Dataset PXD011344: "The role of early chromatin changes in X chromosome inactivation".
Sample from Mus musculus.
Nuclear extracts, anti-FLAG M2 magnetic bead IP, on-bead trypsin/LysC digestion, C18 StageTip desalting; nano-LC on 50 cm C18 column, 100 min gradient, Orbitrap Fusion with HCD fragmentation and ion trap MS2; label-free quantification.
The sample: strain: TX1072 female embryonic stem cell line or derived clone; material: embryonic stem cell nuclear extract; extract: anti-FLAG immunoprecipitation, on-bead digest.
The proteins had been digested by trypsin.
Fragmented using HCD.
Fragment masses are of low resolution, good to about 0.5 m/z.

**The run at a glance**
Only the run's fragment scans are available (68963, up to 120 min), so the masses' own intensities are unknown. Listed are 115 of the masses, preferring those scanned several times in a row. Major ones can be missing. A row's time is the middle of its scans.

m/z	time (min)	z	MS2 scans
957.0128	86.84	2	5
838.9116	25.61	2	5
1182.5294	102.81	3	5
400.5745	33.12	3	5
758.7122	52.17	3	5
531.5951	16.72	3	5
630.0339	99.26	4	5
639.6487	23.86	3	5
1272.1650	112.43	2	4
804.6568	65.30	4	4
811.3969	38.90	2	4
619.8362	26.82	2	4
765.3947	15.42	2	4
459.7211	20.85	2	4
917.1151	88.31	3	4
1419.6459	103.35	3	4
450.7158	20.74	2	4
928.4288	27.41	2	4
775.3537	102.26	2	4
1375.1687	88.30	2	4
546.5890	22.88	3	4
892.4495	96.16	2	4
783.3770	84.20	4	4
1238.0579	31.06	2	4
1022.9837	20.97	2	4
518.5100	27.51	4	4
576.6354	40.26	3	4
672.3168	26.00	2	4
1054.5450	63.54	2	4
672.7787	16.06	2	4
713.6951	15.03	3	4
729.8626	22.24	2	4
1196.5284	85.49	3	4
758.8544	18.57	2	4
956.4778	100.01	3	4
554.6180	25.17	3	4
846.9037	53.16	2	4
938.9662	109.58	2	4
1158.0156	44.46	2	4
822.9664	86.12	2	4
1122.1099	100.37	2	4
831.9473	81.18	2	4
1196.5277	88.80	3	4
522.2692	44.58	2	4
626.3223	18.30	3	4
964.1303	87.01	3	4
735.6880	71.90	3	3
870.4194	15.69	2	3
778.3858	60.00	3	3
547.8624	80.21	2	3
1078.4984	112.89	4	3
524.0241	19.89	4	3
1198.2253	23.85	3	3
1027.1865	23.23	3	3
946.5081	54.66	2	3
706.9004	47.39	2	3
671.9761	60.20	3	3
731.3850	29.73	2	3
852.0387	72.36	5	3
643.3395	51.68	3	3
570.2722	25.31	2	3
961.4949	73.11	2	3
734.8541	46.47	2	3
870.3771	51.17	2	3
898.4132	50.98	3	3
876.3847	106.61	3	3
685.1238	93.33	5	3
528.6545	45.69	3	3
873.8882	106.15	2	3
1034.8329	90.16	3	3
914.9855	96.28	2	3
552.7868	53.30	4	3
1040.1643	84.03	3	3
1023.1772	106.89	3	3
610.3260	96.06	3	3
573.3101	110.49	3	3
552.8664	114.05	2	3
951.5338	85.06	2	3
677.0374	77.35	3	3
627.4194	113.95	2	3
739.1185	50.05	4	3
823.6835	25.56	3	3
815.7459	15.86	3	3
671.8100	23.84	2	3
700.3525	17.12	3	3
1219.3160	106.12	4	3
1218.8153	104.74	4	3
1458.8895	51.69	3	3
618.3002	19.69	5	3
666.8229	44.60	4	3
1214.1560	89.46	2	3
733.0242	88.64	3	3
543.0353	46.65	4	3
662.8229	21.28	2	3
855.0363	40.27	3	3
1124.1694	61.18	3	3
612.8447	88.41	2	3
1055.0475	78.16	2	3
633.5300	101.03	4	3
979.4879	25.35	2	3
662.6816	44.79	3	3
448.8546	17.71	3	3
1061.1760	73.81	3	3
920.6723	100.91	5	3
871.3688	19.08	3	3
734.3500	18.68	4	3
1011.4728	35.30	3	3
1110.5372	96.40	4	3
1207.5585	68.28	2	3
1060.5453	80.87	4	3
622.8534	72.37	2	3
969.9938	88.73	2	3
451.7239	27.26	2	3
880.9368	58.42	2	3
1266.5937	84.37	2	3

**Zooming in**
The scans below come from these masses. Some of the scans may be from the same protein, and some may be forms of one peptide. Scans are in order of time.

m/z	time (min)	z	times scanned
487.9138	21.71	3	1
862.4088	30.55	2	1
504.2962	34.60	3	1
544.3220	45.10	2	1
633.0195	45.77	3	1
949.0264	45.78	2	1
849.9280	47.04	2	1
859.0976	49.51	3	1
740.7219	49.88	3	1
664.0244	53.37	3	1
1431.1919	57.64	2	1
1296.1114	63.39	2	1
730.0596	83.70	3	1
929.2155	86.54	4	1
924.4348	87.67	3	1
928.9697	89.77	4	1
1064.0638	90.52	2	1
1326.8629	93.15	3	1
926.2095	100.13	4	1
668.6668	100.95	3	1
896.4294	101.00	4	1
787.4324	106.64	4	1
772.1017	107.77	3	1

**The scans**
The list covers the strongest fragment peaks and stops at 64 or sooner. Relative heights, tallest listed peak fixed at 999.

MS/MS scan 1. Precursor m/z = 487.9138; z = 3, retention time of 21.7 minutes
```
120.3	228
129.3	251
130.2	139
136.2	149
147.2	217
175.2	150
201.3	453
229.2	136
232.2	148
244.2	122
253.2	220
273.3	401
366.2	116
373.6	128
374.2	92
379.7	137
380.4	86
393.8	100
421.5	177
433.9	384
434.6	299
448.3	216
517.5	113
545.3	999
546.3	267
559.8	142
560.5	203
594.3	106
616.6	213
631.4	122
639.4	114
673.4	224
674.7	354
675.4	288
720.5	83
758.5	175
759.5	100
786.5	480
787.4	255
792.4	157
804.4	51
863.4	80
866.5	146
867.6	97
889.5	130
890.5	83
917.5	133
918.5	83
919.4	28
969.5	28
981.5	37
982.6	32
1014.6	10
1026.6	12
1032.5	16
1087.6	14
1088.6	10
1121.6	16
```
First choice: LSNRPAFMPSEGR, probability 90%
Peak assignments: immonium F at 120.3 | y1 at 175.2 | b2 at 201.3 | y2 at 232.2 | y5++ at 273.3 | b7++ at 393.8 | y11+++ at 421.5 | y4 at 448.3 | y5 at 545.3 | y5 iso1 at 546.3 | y11++ at 631.4 | b6 at 639.4 | y12++ at 674.7 | b7 at 786.5 | b7 iso1 at 787.4 | b8 at 917.5 | b8 iso1 at 918.5 | b9 at 1014.6

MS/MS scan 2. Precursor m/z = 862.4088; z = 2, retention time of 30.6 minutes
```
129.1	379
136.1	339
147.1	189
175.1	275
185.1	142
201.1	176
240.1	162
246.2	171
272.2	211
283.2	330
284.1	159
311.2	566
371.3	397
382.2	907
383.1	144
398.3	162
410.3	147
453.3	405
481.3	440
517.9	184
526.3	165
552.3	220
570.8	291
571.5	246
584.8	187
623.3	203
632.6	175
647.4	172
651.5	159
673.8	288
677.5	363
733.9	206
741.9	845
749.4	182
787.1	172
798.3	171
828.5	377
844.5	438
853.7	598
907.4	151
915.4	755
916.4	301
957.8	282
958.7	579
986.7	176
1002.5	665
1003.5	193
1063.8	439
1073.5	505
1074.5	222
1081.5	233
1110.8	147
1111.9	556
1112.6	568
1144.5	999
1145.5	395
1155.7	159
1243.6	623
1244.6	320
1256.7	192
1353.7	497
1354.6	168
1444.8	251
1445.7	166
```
First choice: FYAVVAASPTSCENHK, probability 99%
Peak assignments: y1-H2O at 129.1 | immonium Y at 136.1 | y1 at 147.1 | a2 at 283.2 | b2 at 311.2 | b3 at 382.2 | b3 iso1 at 383.1 | y3 at 398.3 | a4 at 453.3 | b4 at 481.3 | a5 at 552.3 | a6 at 623.3 | b6 at 651.5 | p-H2O++ at 853.7 | y8 at 915.4 | y8 iso1 at 916.4 | y9 at 1002.5 | y9 iso1 at 1003.5 | y10 at 1073.5 | y10 iso1 at 1074.5 | y11 at 1144.5 | y11 iso1 at 1145.5 | y12 at 1243.6 | y12 iso1 at 1244.6

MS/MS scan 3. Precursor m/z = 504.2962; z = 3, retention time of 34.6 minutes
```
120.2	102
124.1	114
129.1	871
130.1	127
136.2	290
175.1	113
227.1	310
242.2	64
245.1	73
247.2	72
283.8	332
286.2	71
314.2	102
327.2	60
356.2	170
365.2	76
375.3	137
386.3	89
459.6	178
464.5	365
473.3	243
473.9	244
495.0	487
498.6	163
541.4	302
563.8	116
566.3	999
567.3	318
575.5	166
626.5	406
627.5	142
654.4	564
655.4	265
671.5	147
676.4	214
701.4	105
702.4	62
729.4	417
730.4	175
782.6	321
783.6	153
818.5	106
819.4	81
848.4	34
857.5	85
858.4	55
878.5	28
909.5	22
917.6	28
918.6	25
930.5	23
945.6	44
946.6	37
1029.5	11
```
First choice: unknown

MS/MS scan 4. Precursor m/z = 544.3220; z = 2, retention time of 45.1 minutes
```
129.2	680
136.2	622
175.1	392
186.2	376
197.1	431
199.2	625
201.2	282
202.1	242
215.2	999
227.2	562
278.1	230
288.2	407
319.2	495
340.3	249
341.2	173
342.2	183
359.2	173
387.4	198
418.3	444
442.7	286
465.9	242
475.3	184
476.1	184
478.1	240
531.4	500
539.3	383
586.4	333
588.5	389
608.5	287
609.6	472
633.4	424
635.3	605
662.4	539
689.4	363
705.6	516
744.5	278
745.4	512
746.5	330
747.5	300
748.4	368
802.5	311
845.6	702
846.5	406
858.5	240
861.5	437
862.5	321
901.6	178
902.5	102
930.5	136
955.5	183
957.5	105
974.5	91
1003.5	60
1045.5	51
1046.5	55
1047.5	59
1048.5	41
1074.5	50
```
First choice: unknown

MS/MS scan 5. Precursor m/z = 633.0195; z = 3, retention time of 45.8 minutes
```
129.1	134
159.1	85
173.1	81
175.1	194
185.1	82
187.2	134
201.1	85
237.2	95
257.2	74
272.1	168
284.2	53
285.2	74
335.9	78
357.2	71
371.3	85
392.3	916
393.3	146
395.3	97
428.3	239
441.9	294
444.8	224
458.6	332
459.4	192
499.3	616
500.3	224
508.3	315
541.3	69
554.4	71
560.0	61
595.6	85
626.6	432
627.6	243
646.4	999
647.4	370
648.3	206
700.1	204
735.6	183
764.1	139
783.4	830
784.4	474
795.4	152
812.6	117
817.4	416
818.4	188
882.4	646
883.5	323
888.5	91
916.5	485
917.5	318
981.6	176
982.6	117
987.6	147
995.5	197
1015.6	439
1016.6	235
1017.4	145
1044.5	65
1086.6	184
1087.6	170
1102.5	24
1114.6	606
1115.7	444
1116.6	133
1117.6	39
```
First choice: LSREPSFVVVHFAGPVR, probability 99%
Peak assignments: a2 at 173.1 | y1 at 175.1 | b2 at 201.1 | y2-NH3 at 257.2 | b6++ at 335.9 | b3 at 357.2 | y3 at 371.3 | y7++ at 392.3 | y4 at 428.3 | y8++ at 441.9 | b8++ at 458.6 | y5 at 499.3 | y5 iso1 at 500.3 | b9++ at 508.3 | y16+++ at 595.6 | b11++ at 626.6 | y6 at 646.4 | y6 iso1 at 647.4 | b12++ at 700.1 | b13++ at 735.6 | b14++ at 764.1 | y7 at 783.4 | y7 iso1 at 784.4 | b15++ at 812.6 | b7 at 817.4 | b7 iso1 at 818.4 | y8 at 882.4 | y8 iso1 at 883.5 | b8 at 916.5 | b8 iso1 at 917.5 | y9 at 981.6 | y9 iso1 at 982.6 | b9 at 1015.6 | b9 iso1 at 1016.6 | b10 at 1114.6 | b10 iso1 at 1115.7

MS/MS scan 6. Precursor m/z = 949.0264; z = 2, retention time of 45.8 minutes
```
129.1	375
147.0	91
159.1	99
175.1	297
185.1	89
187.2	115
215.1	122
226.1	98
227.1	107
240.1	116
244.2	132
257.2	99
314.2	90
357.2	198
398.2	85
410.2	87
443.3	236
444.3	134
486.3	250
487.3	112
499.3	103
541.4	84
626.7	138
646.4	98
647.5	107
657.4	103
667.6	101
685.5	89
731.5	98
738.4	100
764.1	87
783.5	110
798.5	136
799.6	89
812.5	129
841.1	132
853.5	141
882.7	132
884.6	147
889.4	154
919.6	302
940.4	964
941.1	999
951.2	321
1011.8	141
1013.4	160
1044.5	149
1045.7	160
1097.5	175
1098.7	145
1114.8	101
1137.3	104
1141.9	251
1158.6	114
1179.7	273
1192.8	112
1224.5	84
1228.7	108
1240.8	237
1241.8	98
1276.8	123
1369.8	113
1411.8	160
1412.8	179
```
The same neutral mass as scan 5, in a different charge state and at about the same time. Shared peaks include that scan's b3, b10, b14++, y1, y5, y6, y7 and y8.
First choice: LSREPSFVVVHFAGPVR, probability 99%
Peak assignments: y1 at 175.1 | y2-NH3 at 257.2 | b3 at 357.2 | y4-H2O at 410.2 | b4 at 486.3 | b4 iso1 at 487.3 | y5 at 499.3 | y6 at 646.4 | b14++ at 764.1 | y7 at 783.5 | y8 at 882.7 | p-H2O++ at 940.4 | b10-NH3 at 1097.5 | b10-NH3 iso1 at 1098.7 | b10 at 1114.8 | y13 at 1411.8

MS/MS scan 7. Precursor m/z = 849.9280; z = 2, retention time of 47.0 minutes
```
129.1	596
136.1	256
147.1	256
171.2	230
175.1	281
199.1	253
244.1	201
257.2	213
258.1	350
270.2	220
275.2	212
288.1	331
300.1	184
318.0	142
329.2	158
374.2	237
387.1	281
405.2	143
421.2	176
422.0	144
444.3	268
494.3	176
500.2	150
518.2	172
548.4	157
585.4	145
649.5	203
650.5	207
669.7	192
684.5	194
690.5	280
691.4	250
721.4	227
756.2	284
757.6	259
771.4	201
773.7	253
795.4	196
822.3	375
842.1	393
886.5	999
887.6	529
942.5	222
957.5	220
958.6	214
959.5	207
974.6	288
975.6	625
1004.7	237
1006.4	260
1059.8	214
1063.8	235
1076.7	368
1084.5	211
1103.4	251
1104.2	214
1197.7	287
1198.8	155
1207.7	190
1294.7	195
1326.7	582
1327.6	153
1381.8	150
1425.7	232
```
First choice: no confident match

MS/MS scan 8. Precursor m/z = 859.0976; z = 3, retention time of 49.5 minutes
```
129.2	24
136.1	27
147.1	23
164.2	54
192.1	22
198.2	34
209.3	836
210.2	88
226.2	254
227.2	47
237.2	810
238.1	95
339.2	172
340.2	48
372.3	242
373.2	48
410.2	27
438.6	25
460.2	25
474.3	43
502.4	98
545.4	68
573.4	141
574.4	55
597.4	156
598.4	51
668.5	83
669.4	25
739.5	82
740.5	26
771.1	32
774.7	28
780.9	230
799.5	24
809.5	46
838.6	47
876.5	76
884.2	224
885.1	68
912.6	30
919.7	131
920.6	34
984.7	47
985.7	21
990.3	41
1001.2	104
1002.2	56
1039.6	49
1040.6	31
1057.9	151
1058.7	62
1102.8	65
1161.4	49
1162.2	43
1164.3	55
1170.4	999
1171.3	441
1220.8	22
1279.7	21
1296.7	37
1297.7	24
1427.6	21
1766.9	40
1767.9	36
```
First choice: HVPQLYAPELMQEYHAAPQPQK, probability 98%
Peak assignments: y1-H2O at 129.2 | immonium Y at 136.1 | y1 at 147.1 | a2 at 209.3 | b2 at 237.2 | y3 at 372.3 | y3 iso1 at 373.2 | y5 at 597.4 | y5 iso1 at 598.4 | y6 at 668.5 | y6 iso1 at 669.4 | y7 at 739.5 | y7 iso1 at 740.5 | y13++ at 771.1 | y20+++ at 780.9 | b7 at 809.5 | y8 at 876.5 | y15++ at 884.2 | y16++ at 919.7 | b17++ at 990.3 | y17++ at 1001.2 | y9 at 1039.6 | y9 iso1 at 1040.6 | y18++ at 1057.9 | b19++ at 1102.8 | y20++ at 1170.4 | y11 at 1296.7 | y11 iso1 at 1297.7 | y12 at 1427.6 | y15 at 1766.9 | y15 iso1 at 1767.9

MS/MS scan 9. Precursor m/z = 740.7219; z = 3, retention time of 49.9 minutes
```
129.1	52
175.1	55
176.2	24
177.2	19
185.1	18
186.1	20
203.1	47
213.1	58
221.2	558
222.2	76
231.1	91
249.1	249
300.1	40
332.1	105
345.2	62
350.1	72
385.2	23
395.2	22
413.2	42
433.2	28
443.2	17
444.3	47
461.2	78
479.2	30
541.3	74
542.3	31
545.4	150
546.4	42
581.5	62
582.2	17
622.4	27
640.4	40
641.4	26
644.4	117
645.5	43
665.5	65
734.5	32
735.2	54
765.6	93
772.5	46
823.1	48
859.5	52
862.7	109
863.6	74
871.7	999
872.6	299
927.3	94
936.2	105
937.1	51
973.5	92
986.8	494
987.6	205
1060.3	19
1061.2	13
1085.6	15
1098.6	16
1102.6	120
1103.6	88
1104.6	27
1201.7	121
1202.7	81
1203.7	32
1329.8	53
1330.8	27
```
First choice: TFTEPDSLKVENSQVTVAVR, probability 99%
Peak assignments: y1 at 175.1 | a2 at 221.2 | b2-H2O at 231.1 | b2 at 249.1 | b3-H2O at 332.1 | y3 at 345.2 | b3 at 350.1 | y4 at 444.3 | b4-H2O at 461.2 | b4 at 479.2 | y5 at 545.4 | y5 iso1 at 546.4 | y6 at 644.4 | y6 iso1 at 645.5 | y12++ at 665.5 | y14++ at 765.6 | y7 at 772.5 | y15++ at 823.1 | y8 at 859.5 | y16-H2O++ at 862.7 | y16++ at 871.7 | y17-H2O++ or y17-NH3++ at 927.3 | y17++ at 936.2 | y9 at 973.5 | y18++ at 986.8 | y10 at 1102.6 | y10 iso1 at 1103.6 | y11 at 1201.7 | y11 iso1 at 1202.7 | y12 at 1329.8 | y12 iso1 at 1330.8

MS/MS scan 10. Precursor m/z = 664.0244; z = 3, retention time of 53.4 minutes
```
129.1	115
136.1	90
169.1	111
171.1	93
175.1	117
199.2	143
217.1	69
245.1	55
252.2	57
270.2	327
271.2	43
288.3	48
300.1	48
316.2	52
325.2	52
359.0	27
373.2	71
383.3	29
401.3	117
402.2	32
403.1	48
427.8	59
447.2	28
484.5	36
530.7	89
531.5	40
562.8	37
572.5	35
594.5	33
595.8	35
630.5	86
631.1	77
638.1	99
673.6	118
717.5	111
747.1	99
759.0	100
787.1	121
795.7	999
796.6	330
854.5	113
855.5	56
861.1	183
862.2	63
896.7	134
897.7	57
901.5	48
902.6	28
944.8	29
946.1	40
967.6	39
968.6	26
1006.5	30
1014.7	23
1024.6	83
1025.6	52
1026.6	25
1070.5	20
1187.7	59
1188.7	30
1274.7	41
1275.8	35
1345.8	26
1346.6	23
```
First choice: TPAMPFASYGLHTSLLKR, probability 98%
Peak assignments: immonium Y at 136.1 | a2 at 171.1 | y1 at 175.1 | b2 at 199.2 | b3-H2O at 252.2 | b3 at 270.2 | a4 at 373.2 | b4-H2O at 383.3 | b4 at 401.3 | b4 iso1 at 402.2 | y7++ at 427.8 | y8++ at 484.5 | y14+++ at 530.7 | y10++ at 594.5 | y17+++ at 630.5 | y11++ at 638.1 | y12++ at 673.6 | y6 at 717.5 | y13++ at 747.1 | y14++ at 795.7 | y7 at 854.5 | y7 iso1 at 855.5 | y15++ at 861.1 | y16++ at 896.7 | y8 at 967.6 | y8 iso1 at 968.6 | y9 at 1024.6 | y9 iso1 at 1025.6 | y10 at 1187.7 | y10 iso1 at 1188.7 | y11 at 1274.7 | y11 iso1 at 1275.8 | y12 at 1345.8 | y12 iso1 at 1346.6

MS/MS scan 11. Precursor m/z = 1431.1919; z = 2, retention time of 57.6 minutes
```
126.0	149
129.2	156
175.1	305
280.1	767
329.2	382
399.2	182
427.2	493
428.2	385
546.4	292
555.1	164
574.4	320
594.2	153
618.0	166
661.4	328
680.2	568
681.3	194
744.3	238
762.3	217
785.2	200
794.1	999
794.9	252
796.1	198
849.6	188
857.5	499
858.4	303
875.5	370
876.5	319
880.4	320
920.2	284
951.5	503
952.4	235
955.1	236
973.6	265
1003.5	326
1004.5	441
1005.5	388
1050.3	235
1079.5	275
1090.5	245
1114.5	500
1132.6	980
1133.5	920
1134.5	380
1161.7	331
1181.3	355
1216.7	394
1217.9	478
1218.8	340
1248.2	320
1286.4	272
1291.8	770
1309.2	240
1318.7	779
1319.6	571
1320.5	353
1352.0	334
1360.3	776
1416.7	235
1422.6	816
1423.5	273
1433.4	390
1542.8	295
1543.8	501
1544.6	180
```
First choice: AAHFFSTLQEWPQTHQASISYTGPR at M+1, probability 65% or AAHFFSTLQEWPQ(deam)THQASISYTGPR, probability 20% or none of these, probability 15%
Peak assignments (best match): b2-NH3 at 126.0 | y1 at 175.1 | b3 at 280.1 | y3 at 329.2 | a4 at 399.2 | b4 at 427.2 | a5 at 546.4 | b5 at 574.4 | b6 at 661.4 | y6 at 680.2 | y6 iso1 at 681.3 | b7-H2O at 744.3 | b7 at 762.3 | b8-H2O at 857.5 | b8-H2O iso1 at 858.4 | b8 at 875.5 | y8 at 880.4 | y9 at 951.5 | y9 iso1 at 952.4 | b9 at 1003.5 | y18++ at 1050.3 | y10 at 1079.5 | b10-H2O at 1114.5 | b10 at 1132.6 | y11 at 1216.7 | y21++ at 1217.9 | b11 at 1318.7 | b11 iso1 at 1319.6 | y14 at 1542.8 | b13 at 1543.8 | b13 iso1 at 1544.6

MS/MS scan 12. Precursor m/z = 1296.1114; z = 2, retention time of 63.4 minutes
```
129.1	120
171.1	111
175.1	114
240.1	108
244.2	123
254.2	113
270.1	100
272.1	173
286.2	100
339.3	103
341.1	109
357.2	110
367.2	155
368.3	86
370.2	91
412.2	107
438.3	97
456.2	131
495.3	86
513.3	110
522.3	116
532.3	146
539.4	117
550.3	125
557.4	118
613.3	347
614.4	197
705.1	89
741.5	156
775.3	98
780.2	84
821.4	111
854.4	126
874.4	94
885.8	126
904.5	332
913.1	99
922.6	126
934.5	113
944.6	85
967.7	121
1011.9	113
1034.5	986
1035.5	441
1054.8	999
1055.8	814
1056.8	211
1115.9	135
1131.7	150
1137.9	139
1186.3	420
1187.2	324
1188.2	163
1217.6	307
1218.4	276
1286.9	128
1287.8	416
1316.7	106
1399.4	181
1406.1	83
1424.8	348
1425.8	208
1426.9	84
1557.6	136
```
First choice: unknown

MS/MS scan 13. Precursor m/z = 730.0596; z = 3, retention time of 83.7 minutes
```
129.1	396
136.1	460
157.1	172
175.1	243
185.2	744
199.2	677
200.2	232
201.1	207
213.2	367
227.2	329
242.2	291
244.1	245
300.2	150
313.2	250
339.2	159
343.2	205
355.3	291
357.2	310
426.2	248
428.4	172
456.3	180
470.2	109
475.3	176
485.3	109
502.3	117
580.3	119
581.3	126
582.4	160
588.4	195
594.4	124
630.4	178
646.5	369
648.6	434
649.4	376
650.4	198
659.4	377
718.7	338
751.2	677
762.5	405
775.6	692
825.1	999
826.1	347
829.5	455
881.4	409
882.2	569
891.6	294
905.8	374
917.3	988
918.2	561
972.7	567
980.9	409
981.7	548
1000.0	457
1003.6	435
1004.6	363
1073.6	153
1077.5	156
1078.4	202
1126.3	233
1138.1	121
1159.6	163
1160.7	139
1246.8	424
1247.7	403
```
First choice: LLQAIVDQCMDKGIALTQAR at M+1, probability 99%
Peak assignments: y1-H2O at 157.1 | y1 at 175.1 | a2 at 199.2 | b2 at 227.2 | b3 at 355.3 | b4 at 426.2 | y4 at 475.3 | y5 at 588.4 | y6 at 659.4 | y14++ at 775.6 | y15++ at 825.1 | y8 at 829.5 | y16++ or b8 at 881.4 | y17++ at 917.3 | y18++ at 980.9

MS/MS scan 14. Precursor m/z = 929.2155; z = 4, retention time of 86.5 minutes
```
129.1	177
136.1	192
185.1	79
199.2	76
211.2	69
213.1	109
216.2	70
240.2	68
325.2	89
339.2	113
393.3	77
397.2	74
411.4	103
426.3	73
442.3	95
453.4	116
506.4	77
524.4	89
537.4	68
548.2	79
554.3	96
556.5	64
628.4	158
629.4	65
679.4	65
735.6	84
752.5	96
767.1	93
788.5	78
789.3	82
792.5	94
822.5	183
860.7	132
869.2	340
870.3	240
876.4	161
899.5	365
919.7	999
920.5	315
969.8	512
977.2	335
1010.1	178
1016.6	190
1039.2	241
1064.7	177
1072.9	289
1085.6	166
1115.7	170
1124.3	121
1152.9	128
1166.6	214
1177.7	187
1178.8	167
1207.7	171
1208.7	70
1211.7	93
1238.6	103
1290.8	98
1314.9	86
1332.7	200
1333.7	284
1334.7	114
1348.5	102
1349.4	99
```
First choice: KSPLQYADICPDPSASCVTGFNQILLESHRPVQV at M+1, probability 40% or KSPLQYADICPDPSASCVTGFN(deam)QILLESHRPVQV, probability 20% or KSPLQYADICPDPSASCVTGFNQ(deam)ILLESHRPVQV, probability 15% or none of these, probability 25%
Peak assignments (best match): immonium Y at 136.1 | b2-NH3 at 199.2 | b2 at 216.2 | b4 at 426.3 | y4 at 442.3 | b5-NH3 at 537.4 | b5 at 554.3 | y6 at 735.6 | y13++ at 767.1 | b7 at 788.5 | y7 at 822.5 | y15++ at 869.2 | y16++ at 919.7 | b9 at 1016.6 | y9 at 1064.7 | y10 at 1177.7 | y10 iso1 at 1178.8 | y11 at 1290.8

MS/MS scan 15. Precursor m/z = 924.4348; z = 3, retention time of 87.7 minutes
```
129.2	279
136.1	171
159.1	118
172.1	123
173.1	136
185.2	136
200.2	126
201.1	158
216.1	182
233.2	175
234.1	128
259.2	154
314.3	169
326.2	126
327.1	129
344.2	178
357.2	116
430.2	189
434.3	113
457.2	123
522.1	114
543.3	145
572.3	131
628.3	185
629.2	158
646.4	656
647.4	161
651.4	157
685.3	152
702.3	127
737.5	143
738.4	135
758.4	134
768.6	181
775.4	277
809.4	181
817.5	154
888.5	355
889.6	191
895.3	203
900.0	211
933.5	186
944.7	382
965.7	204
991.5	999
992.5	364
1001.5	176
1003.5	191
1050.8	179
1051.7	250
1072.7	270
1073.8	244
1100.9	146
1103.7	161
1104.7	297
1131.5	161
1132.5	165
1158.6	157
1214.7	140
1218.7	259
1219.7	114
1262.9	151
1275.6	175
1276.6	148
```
First choice: NTQLDLMSKEDFMNICIEPDTVSK, probability 99%
Peak assignments: y1-H2O at 129.2 | b2 at 216.1 | b3-H2O at 326.2 | b3-NH3 at 327.1 | b3 at 344.2 | y4 at 434.3 | b4 at 457.2 | b5 at 572.3 | y6-H2O at 628.3 | y6 at 646.4 | y6 iso1 at 647.4 | b6 at 685.3 | y7-NH3 at 758.4 | b13-H2O++ at 768.6 | y7 at 775.4 | y8 at 888.5 | y8 iso1 at 889.6 | b16-H2O++ at 933.5 | y9 at 991.5 | y9 iso1 at 992.5 | y10 at 1104.7 | y21++ at 1214.7 | y11 at 1218.7 | y11 iso1 at 1219.7 | b11 at 1275.6 | b11 iso1 at 1276.6

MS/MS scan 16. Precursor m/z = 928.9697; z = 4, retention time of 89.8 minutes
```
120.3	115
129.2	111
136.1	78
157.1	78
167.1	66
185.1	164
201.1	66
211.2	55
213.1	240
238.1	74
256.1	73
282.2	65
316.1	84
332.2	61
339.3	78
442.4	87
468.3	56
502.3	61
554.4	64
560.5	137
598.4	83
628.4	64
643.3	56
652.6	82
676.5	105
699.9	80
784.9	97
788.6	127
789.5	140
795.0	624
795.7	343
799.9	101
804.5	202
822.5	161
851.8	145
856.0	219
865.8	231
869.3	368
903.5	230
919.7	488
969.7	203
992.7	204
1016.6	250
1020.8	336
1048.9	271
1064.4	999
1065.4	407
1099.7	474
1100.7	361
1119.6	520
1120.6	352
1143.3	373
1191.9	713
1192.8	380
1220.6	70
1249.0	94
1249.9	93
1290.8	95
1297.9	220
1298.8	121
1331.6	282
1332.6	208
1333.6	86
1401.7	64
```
First choice: KSPLQYADICPDPSASCVTGFNQILLESHRPVQV, probability 99%
Peak assignments: immonium F at 120.3 | immonium Y at 136.1 | b3++ at 157.1 | y4 at 442.4 | b5 at 554.4 | b10++ at 560.5 | y5 at 598.4 | b7 at 788.6 | y22+++ at 795.0 | y7-H2O at 804.5 | y7 at 822.5 | y24+++ at 865.8 | y15++ at 869.3 | b8 at 903.5 | y16++ at 919.7 | b9 at 1016.6 | y18++ at 1020.8 | y19++ at 1064.4 | y20++ at 1099.7 | b10 at 1119.6 | b10 iso1 at 1120.6 | y21++ at 1143.3 | y22++ at 1191.9 | y23++ at 1249.0 | y11 at 1290.8 | y24++ at 1297.9 | b12 at 1331.6 | b12 iso1 at 1332.6 | y12-NH3 at 1401.7

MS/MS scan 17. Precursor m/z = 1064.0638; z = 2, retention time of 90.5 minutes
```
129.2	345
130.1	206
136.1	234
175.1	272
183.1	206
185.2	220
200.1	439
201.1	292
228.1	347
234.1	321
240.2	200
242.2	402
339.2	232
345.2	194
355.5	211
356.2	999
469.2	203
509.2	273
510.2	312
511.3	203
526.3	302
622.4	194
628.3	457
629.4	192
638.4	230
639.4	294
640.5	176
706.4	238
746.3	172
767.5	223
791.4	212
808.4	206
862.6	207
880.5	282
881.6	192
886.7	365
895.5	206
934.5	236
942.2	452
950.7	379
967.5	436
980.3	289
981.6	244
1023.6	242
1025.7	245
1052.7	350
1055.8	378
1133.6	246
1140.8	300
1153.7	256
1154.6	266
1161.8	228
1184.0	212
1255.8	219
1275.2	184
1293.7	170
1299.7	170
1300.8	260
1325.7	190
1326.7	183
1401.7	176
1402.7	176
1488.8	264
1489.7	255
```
First choice: NLQLGISTFWSLEKFESK, probability 99%
Peak assignments: y1-H2O at 129.2 | a2 at 200.1 | b2 at 228.1 | y2 at 234.1 | b3-NH3 at 339.2 | y3-H2O at 345.2 | b3 at 356.2 | b4 at 469.2 | b5-NH3 at 509.2 | y4 at 510.2 | b5 at 526.3 | b6-NH3 at 622.4 | y5 at 638.4 | b6 at 639.4 | y6 at 767.5 | y7-H2O at 862.6 | y7 at 880.5 | y7 iso1 at 881.6 | y15++ at 886.7 | y16++ at 950.7 | y8 at 967.5 | y9 at 1153.7 | y10 at 1300.8 | y11 at 1401.7 | y11 iso1 at 1402.7 | y12 at 1488.8

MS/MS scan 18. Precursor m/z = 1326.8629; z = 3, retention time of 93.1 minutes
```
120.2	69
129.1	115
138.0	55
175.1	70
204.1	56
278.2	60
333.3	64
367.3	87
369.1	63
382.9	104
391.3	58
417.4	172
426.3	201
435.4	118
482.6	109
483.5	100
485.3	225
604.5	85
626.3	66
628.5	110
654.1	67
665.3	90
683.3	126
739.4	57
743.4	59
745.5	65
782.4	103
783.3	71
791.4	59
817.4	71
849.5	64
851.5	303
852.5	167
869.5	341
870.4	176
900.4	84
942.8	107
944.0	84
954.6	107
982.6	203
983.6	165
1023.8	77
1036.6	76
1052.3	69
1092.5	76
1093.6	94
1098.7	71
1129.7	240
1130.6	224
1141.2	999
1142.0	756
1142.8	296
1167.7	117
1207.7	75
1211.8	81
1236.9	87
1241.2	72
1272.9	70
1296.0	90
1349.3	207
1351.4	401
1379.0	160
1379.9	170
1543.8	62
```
First choice: unassigned

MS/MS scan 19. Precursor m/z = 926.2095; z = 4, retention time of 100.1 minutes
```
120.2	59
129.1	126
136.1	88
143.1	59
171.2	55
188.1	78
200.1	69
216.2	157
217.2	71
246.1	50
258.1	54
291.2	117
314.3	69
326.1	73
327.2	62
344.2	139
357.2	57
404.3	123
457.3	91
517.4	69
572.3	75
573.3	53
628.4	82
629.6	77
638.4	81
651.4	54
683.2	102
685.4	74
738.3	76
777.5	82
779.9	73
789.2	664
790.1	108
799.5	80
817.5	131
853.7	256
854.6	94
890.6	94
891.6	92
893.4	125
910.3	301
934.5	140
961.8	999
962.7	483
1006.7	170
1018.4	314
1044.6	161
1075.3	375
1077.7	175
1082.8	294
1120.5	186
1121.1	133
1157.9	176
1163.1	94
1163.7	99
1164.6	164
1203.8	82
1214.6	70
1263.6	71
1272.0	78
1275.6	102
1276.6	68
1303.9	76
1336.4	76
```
Compared with scan 15, the neutral mass is about 930.53 Da heavier. The peaks in common include that scan's b2, b3, b4, b5, b6 and b11.
First choice: NTQLDLMSKEDFMNICIEPDTVSKGDFIIIGSK, probability 99%
Peak assignments: immonium F at 120.2 | y1-H2O at 129.1 | a2 at 188.1 | b2 at 216.2 | y3 at 291.2 | b3-H2O at 326.1 | b3 at 344.2 | y4 at 404.3 | b4 at 457.3 | y5 at 517.4 | b5 at 572.3 | b11++ at 638.4 | b6 at 685.4 | y7 at 777.5 | y15++ at 789.2 | y16++ at 853.7 | y17++ at 910.3 | y18++ at 961.8 | y27+++ at 1006.7 | y19++ at 1018.4 | y28+++ at 1044.6 | y20++ at 1075.3 | y10 at 1077.7 | y29+++ at 1082.8 | y30+++ at 1120.5 | y31+++ at 1163.1 | y11 at 1164.6 | y23++ at 1272.0 | b11 at 1275.6 | b11 iso1 at 1276.6 | y24++ at 1336.4

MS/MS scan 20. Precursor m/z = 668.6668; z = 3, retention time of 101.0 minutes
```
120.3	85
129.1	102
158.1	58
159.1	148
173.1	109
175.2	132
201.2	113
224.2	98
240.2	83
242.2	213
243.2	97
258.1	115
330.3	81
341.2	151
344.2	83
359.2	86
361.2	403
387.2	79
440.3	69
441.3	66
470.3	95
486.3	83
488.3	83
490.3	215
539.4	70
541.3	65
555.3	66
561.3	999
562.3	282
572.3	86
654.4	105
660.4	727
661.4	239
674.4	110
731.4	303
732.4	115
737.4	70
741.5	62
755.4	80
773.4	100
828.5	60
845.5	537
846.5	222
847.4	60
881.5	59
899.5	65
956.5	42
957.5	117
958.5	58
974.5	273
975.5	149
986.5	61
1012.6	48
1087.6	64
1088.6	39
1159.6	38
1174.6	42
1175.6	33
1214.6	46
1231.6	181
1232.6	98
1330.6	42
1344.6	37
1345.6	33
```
First choice: ASTVEWVGSLENAVAEWR, probability 99%
Peak assignments: y1-NH3 at 158.1 | y1 at 175.2 | b3-H2O at 242.2 | b4-H2O at 341.2 | y2-NH3 at 344.2 | b4 at 359.2 | y2 at 361.2 | b7++ at 387.2 | b5-H2O at 470.3 | b5 at 488.3 | y3 at 490.3 | y4 at 561.3 | y4 iso1 at 562.3 | y5 at 660.4 | y5 iso1 at 661.4 | b6 at 674.4 | y6 at 731.4 | y6 iso1 at 732.4 | b7-H2O at 755.4 | b7 at 773.4 | y7-NH3 at 828.5 | y7 at 845.5 | y7 iso1 at 846.5 | b9-H2O at 899.5 | y8-H2O at 956.5 | y8-NH3 at 957.5 | y8-NH3 iso1 at 958.5 | y8 at 974.5 | y8 iso1 at 975.5 | b10-H2O at 1012.6 | y9 at 1087.6 | y9 iso1 at 1088.6 | b11 at 1159.6 | y10 at 1174.6 | y10 iso1 at 1175.6 | y11-NH3 at 1214.6 | y11 at 1231.6 | y11 iso1 at 1232.6 | y12 at 1330.6 | b13 at 1344.6 | b13 iso1 at 1345.6

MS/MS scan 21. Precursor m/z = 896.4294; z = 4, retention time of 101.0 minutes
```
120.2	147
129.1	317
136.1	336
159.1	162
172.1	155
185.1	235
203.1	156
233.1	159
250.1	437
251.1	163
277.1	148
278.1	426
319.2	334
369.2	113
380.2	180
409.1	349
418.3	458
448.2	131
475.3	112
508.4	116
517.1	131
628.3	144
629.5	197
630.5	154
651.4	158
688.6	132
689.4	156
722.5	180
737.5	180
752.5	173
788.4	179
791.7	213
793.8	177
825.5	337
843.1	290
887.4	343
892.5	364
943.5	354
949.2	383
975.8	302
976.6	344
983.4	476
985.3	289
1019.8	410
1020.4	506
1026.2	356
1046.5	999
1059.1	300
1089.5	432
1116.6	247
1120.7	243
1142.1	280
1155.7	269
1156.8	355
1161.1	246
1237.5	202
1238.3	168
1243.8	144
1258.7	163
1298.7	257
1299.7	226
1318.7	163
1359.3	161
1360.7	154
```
First choice: NYMVQTEDQYVFIHEALLEAAMCGHTEVLAR at M+1, probability 90%
Peak assignments: immonium F at 120.2 | immonium Y at 136.1 | a2 at 250.1 | b2 at 278.1 | b3 at 409.1 | b4 at 508.4 | y6 at 688.6 | b6 at 737.5 | y7 at 825.5 | y16++ at 843.1 | y25+++ or b15++ at 949.2 | y18++ at 975.8 | y9 or b16++ at 985.3 | y10 at 1116.6 | y21++ at 1155.7 | y30+++ at 1156.8 | y22++ at 1237.5 | y12 at 1258.7

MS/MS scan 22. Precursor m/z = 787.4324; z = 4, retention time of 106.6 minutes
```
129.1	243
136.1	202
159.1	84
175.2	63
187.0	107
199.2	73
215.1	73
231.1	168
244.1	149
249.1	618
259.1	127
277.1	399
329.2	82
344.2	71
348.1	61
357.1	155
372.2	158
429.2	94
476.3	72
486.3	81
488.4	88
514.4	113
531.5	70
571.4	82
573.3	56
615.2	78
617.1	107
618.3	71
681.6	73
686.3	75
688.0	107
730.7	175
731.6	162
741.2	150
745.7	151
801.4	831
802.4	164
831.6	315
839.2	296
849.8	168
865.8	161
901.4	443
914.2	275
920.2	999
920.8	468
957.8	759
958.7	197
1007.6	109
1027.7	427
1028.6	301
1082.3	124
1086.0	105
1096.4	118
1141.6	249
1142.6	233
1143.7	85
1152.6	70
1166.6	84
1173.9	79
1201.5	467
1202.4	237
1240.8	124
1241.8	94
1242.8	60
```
First choice: EFLGGEIPLHQLDDLTKVNPVTLETVLR, probability 99%
Peak assignments: y1 at 175.2 | a2 at 249.1 | b2-H2O at 259.1 | b2 at 277.1 | b3-H2O at 372.2 | b4-H2O at 429.2 | a5 at 476.3 | b5-H2O at 486.3 | y4 at 488.4 | y9++ at 514.4 | y10++ at 571.4 | b6-H2O at 615.2 | y21+++ at 801.4 | y7 at 831.6 | y15++ at 849.8 | y25+++ at 920.2 | b25+++ at 920.8 | y26+++ at 957.8 | y9 at 1027.7 | y9 iso1 at 1028.6 | y19++ at 1096.4 | y10 at 1141.6 | y20++ at 1152.6 | y21++ at 1201.5 | y11 at 1240.8 | y11 iso1 at 1241.8

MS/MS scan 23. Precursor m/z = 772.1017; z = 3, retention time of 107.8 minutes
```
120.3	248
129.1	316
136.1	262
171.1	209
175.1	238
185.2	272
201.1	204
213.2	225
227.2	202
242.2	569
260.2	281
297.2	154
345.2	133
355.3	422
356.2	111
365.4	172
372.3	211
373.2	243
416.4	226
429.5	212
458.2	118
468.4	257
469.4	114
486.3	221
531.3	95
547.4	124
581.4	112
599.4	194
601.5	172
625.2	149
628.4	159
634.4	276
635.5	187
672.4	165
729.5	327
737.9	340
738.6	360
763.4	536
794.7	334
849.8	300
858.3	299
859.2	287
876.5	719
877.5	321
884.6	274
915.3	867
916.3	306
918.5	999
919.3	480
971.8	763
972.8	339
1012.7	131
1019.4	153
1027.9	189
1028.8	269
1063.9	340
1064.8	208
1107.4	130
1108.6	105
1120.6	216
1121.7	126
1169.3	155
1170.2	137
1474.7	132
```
First choice: TSALLLQLPEKMLLESMQIR, probability 99%
Peak assignments: b2-H2O at 171.1 | y1 at 175.1 | b3-H2O at 242.2 | b3 at 260.2 | a4 at 345.2 | b4-H2O at 355.3 | b4-H2O iso1 at 356.2 | b4 at 373.2 | y3 at 416.4 | a5 at 458.2 | b5-H2O at 468.4 | b5 at 486.3 | y4 at 547.4 | b6-H2O at 581.4 | b6 at 599.4 | y10++ at 625.2 | y5 at 634.4 | y12++ at 737.9 | y6 at 763.4 | y13++ at 794.7 | y14++ or y7-H2O at 858.3 | y7 at 876.5 | y7 iso1 at 877.5 | b16++ at 884.6 | y15++ at 915.3 | y16++ at 971.8 | y18++ at 1063.9 | y19++ at 1107.4 | y9 at 1120.6 | y9 iso1 at 1121.7 | y12 at 1474.7

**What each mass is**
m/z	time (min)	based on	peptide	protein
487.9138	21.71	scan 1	LSNRPAFMPSEGR	Actn4 (or a close relative)
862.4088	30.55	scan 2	FYAVVAASPTSCENHK	Myo19
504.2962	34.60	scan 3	unknown	-
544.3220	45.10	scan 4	unknown	-
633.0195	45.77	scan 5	LSREPSFVVVHFAGPVR	Myo19
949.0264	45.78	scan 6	LSREPSFVVVHFAGPVR	Myo19
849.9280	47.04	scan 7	unknown	-
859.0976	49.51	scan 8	HVPQLYAPELMQEYHAAPQPQK	Myo19
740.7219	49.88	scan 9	TFTEPDSLKVENSQVTVAVR	Kif14
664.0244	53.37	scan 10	TPAMPFASYGLHTSLLKR	Smpd4
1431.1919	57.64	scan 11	AAHFFSTLQEWPQTHQASISYTGPR at M+1 (modification uncertain)	Agk
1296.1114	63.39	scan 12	unknown	-
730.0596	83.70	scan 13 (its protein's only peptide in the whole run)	LLQAIVDQCMDKGIALTQAR at M+1	Sptlc1 (rests on one peptide)
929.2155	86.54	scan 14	KSPLQYADICPDPSASCVTGFNQILLESHRPVQV at M+1 (only a guess)	Myo19, if the peptide is right
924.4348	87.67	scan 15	NTQLDLMSKEDFMNICIEPDTVSK	Agk
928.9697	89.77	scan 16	KSPLQYADICPDPSASCVTGFNQILLESHRPVQV	Myo19
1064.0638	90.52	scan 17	NLQLGISTFWSLEKFESK	Kif14
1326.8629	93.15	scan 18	unknown	-
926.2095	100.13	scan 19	NTQLDLMSKEDFMNICIEPDTVSKGDFIIIGSK	Agk
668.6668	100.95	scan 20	ASTVEWVGSLENAVAEWR	Kif14
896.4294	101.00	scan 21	NYMVQTEDQYVFIHEALLEAAMCGHTEVLAR at M+1	Ptprf
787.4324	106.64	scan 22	EFLGGEIPLHQLDDLTKVNPVTLETVLR	Myo19
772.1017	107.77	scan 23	TSALLLQLPEKMLLESMQIR	Myo19

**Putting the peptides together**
- Scans 2, 5, 6, 8, 16, 22 and 23: 6 peptides of Unconventional myosin-XIX (Myo19, Q5SV80). These scans cover residues 26-53, 80-101, 148-163, 333-352, 521-537 and 930-963 of its 963 residues. Scan 14 may belong here too.
- Scans 9, 17 and 20: 3 peptides of Kinesin-like protein KIF14 (Kif14, L0N7N1). These scans cover residues 380-399, 1165-1182 and 1489-1506 of its 1674 residues.
- Scans 11, 15 and 19: 3 peptides of Acylglycerol kinase, mitochondrial (Agk, Q9ESW4). These scans cover residues 234-258 and 318-350 of its 421 residues.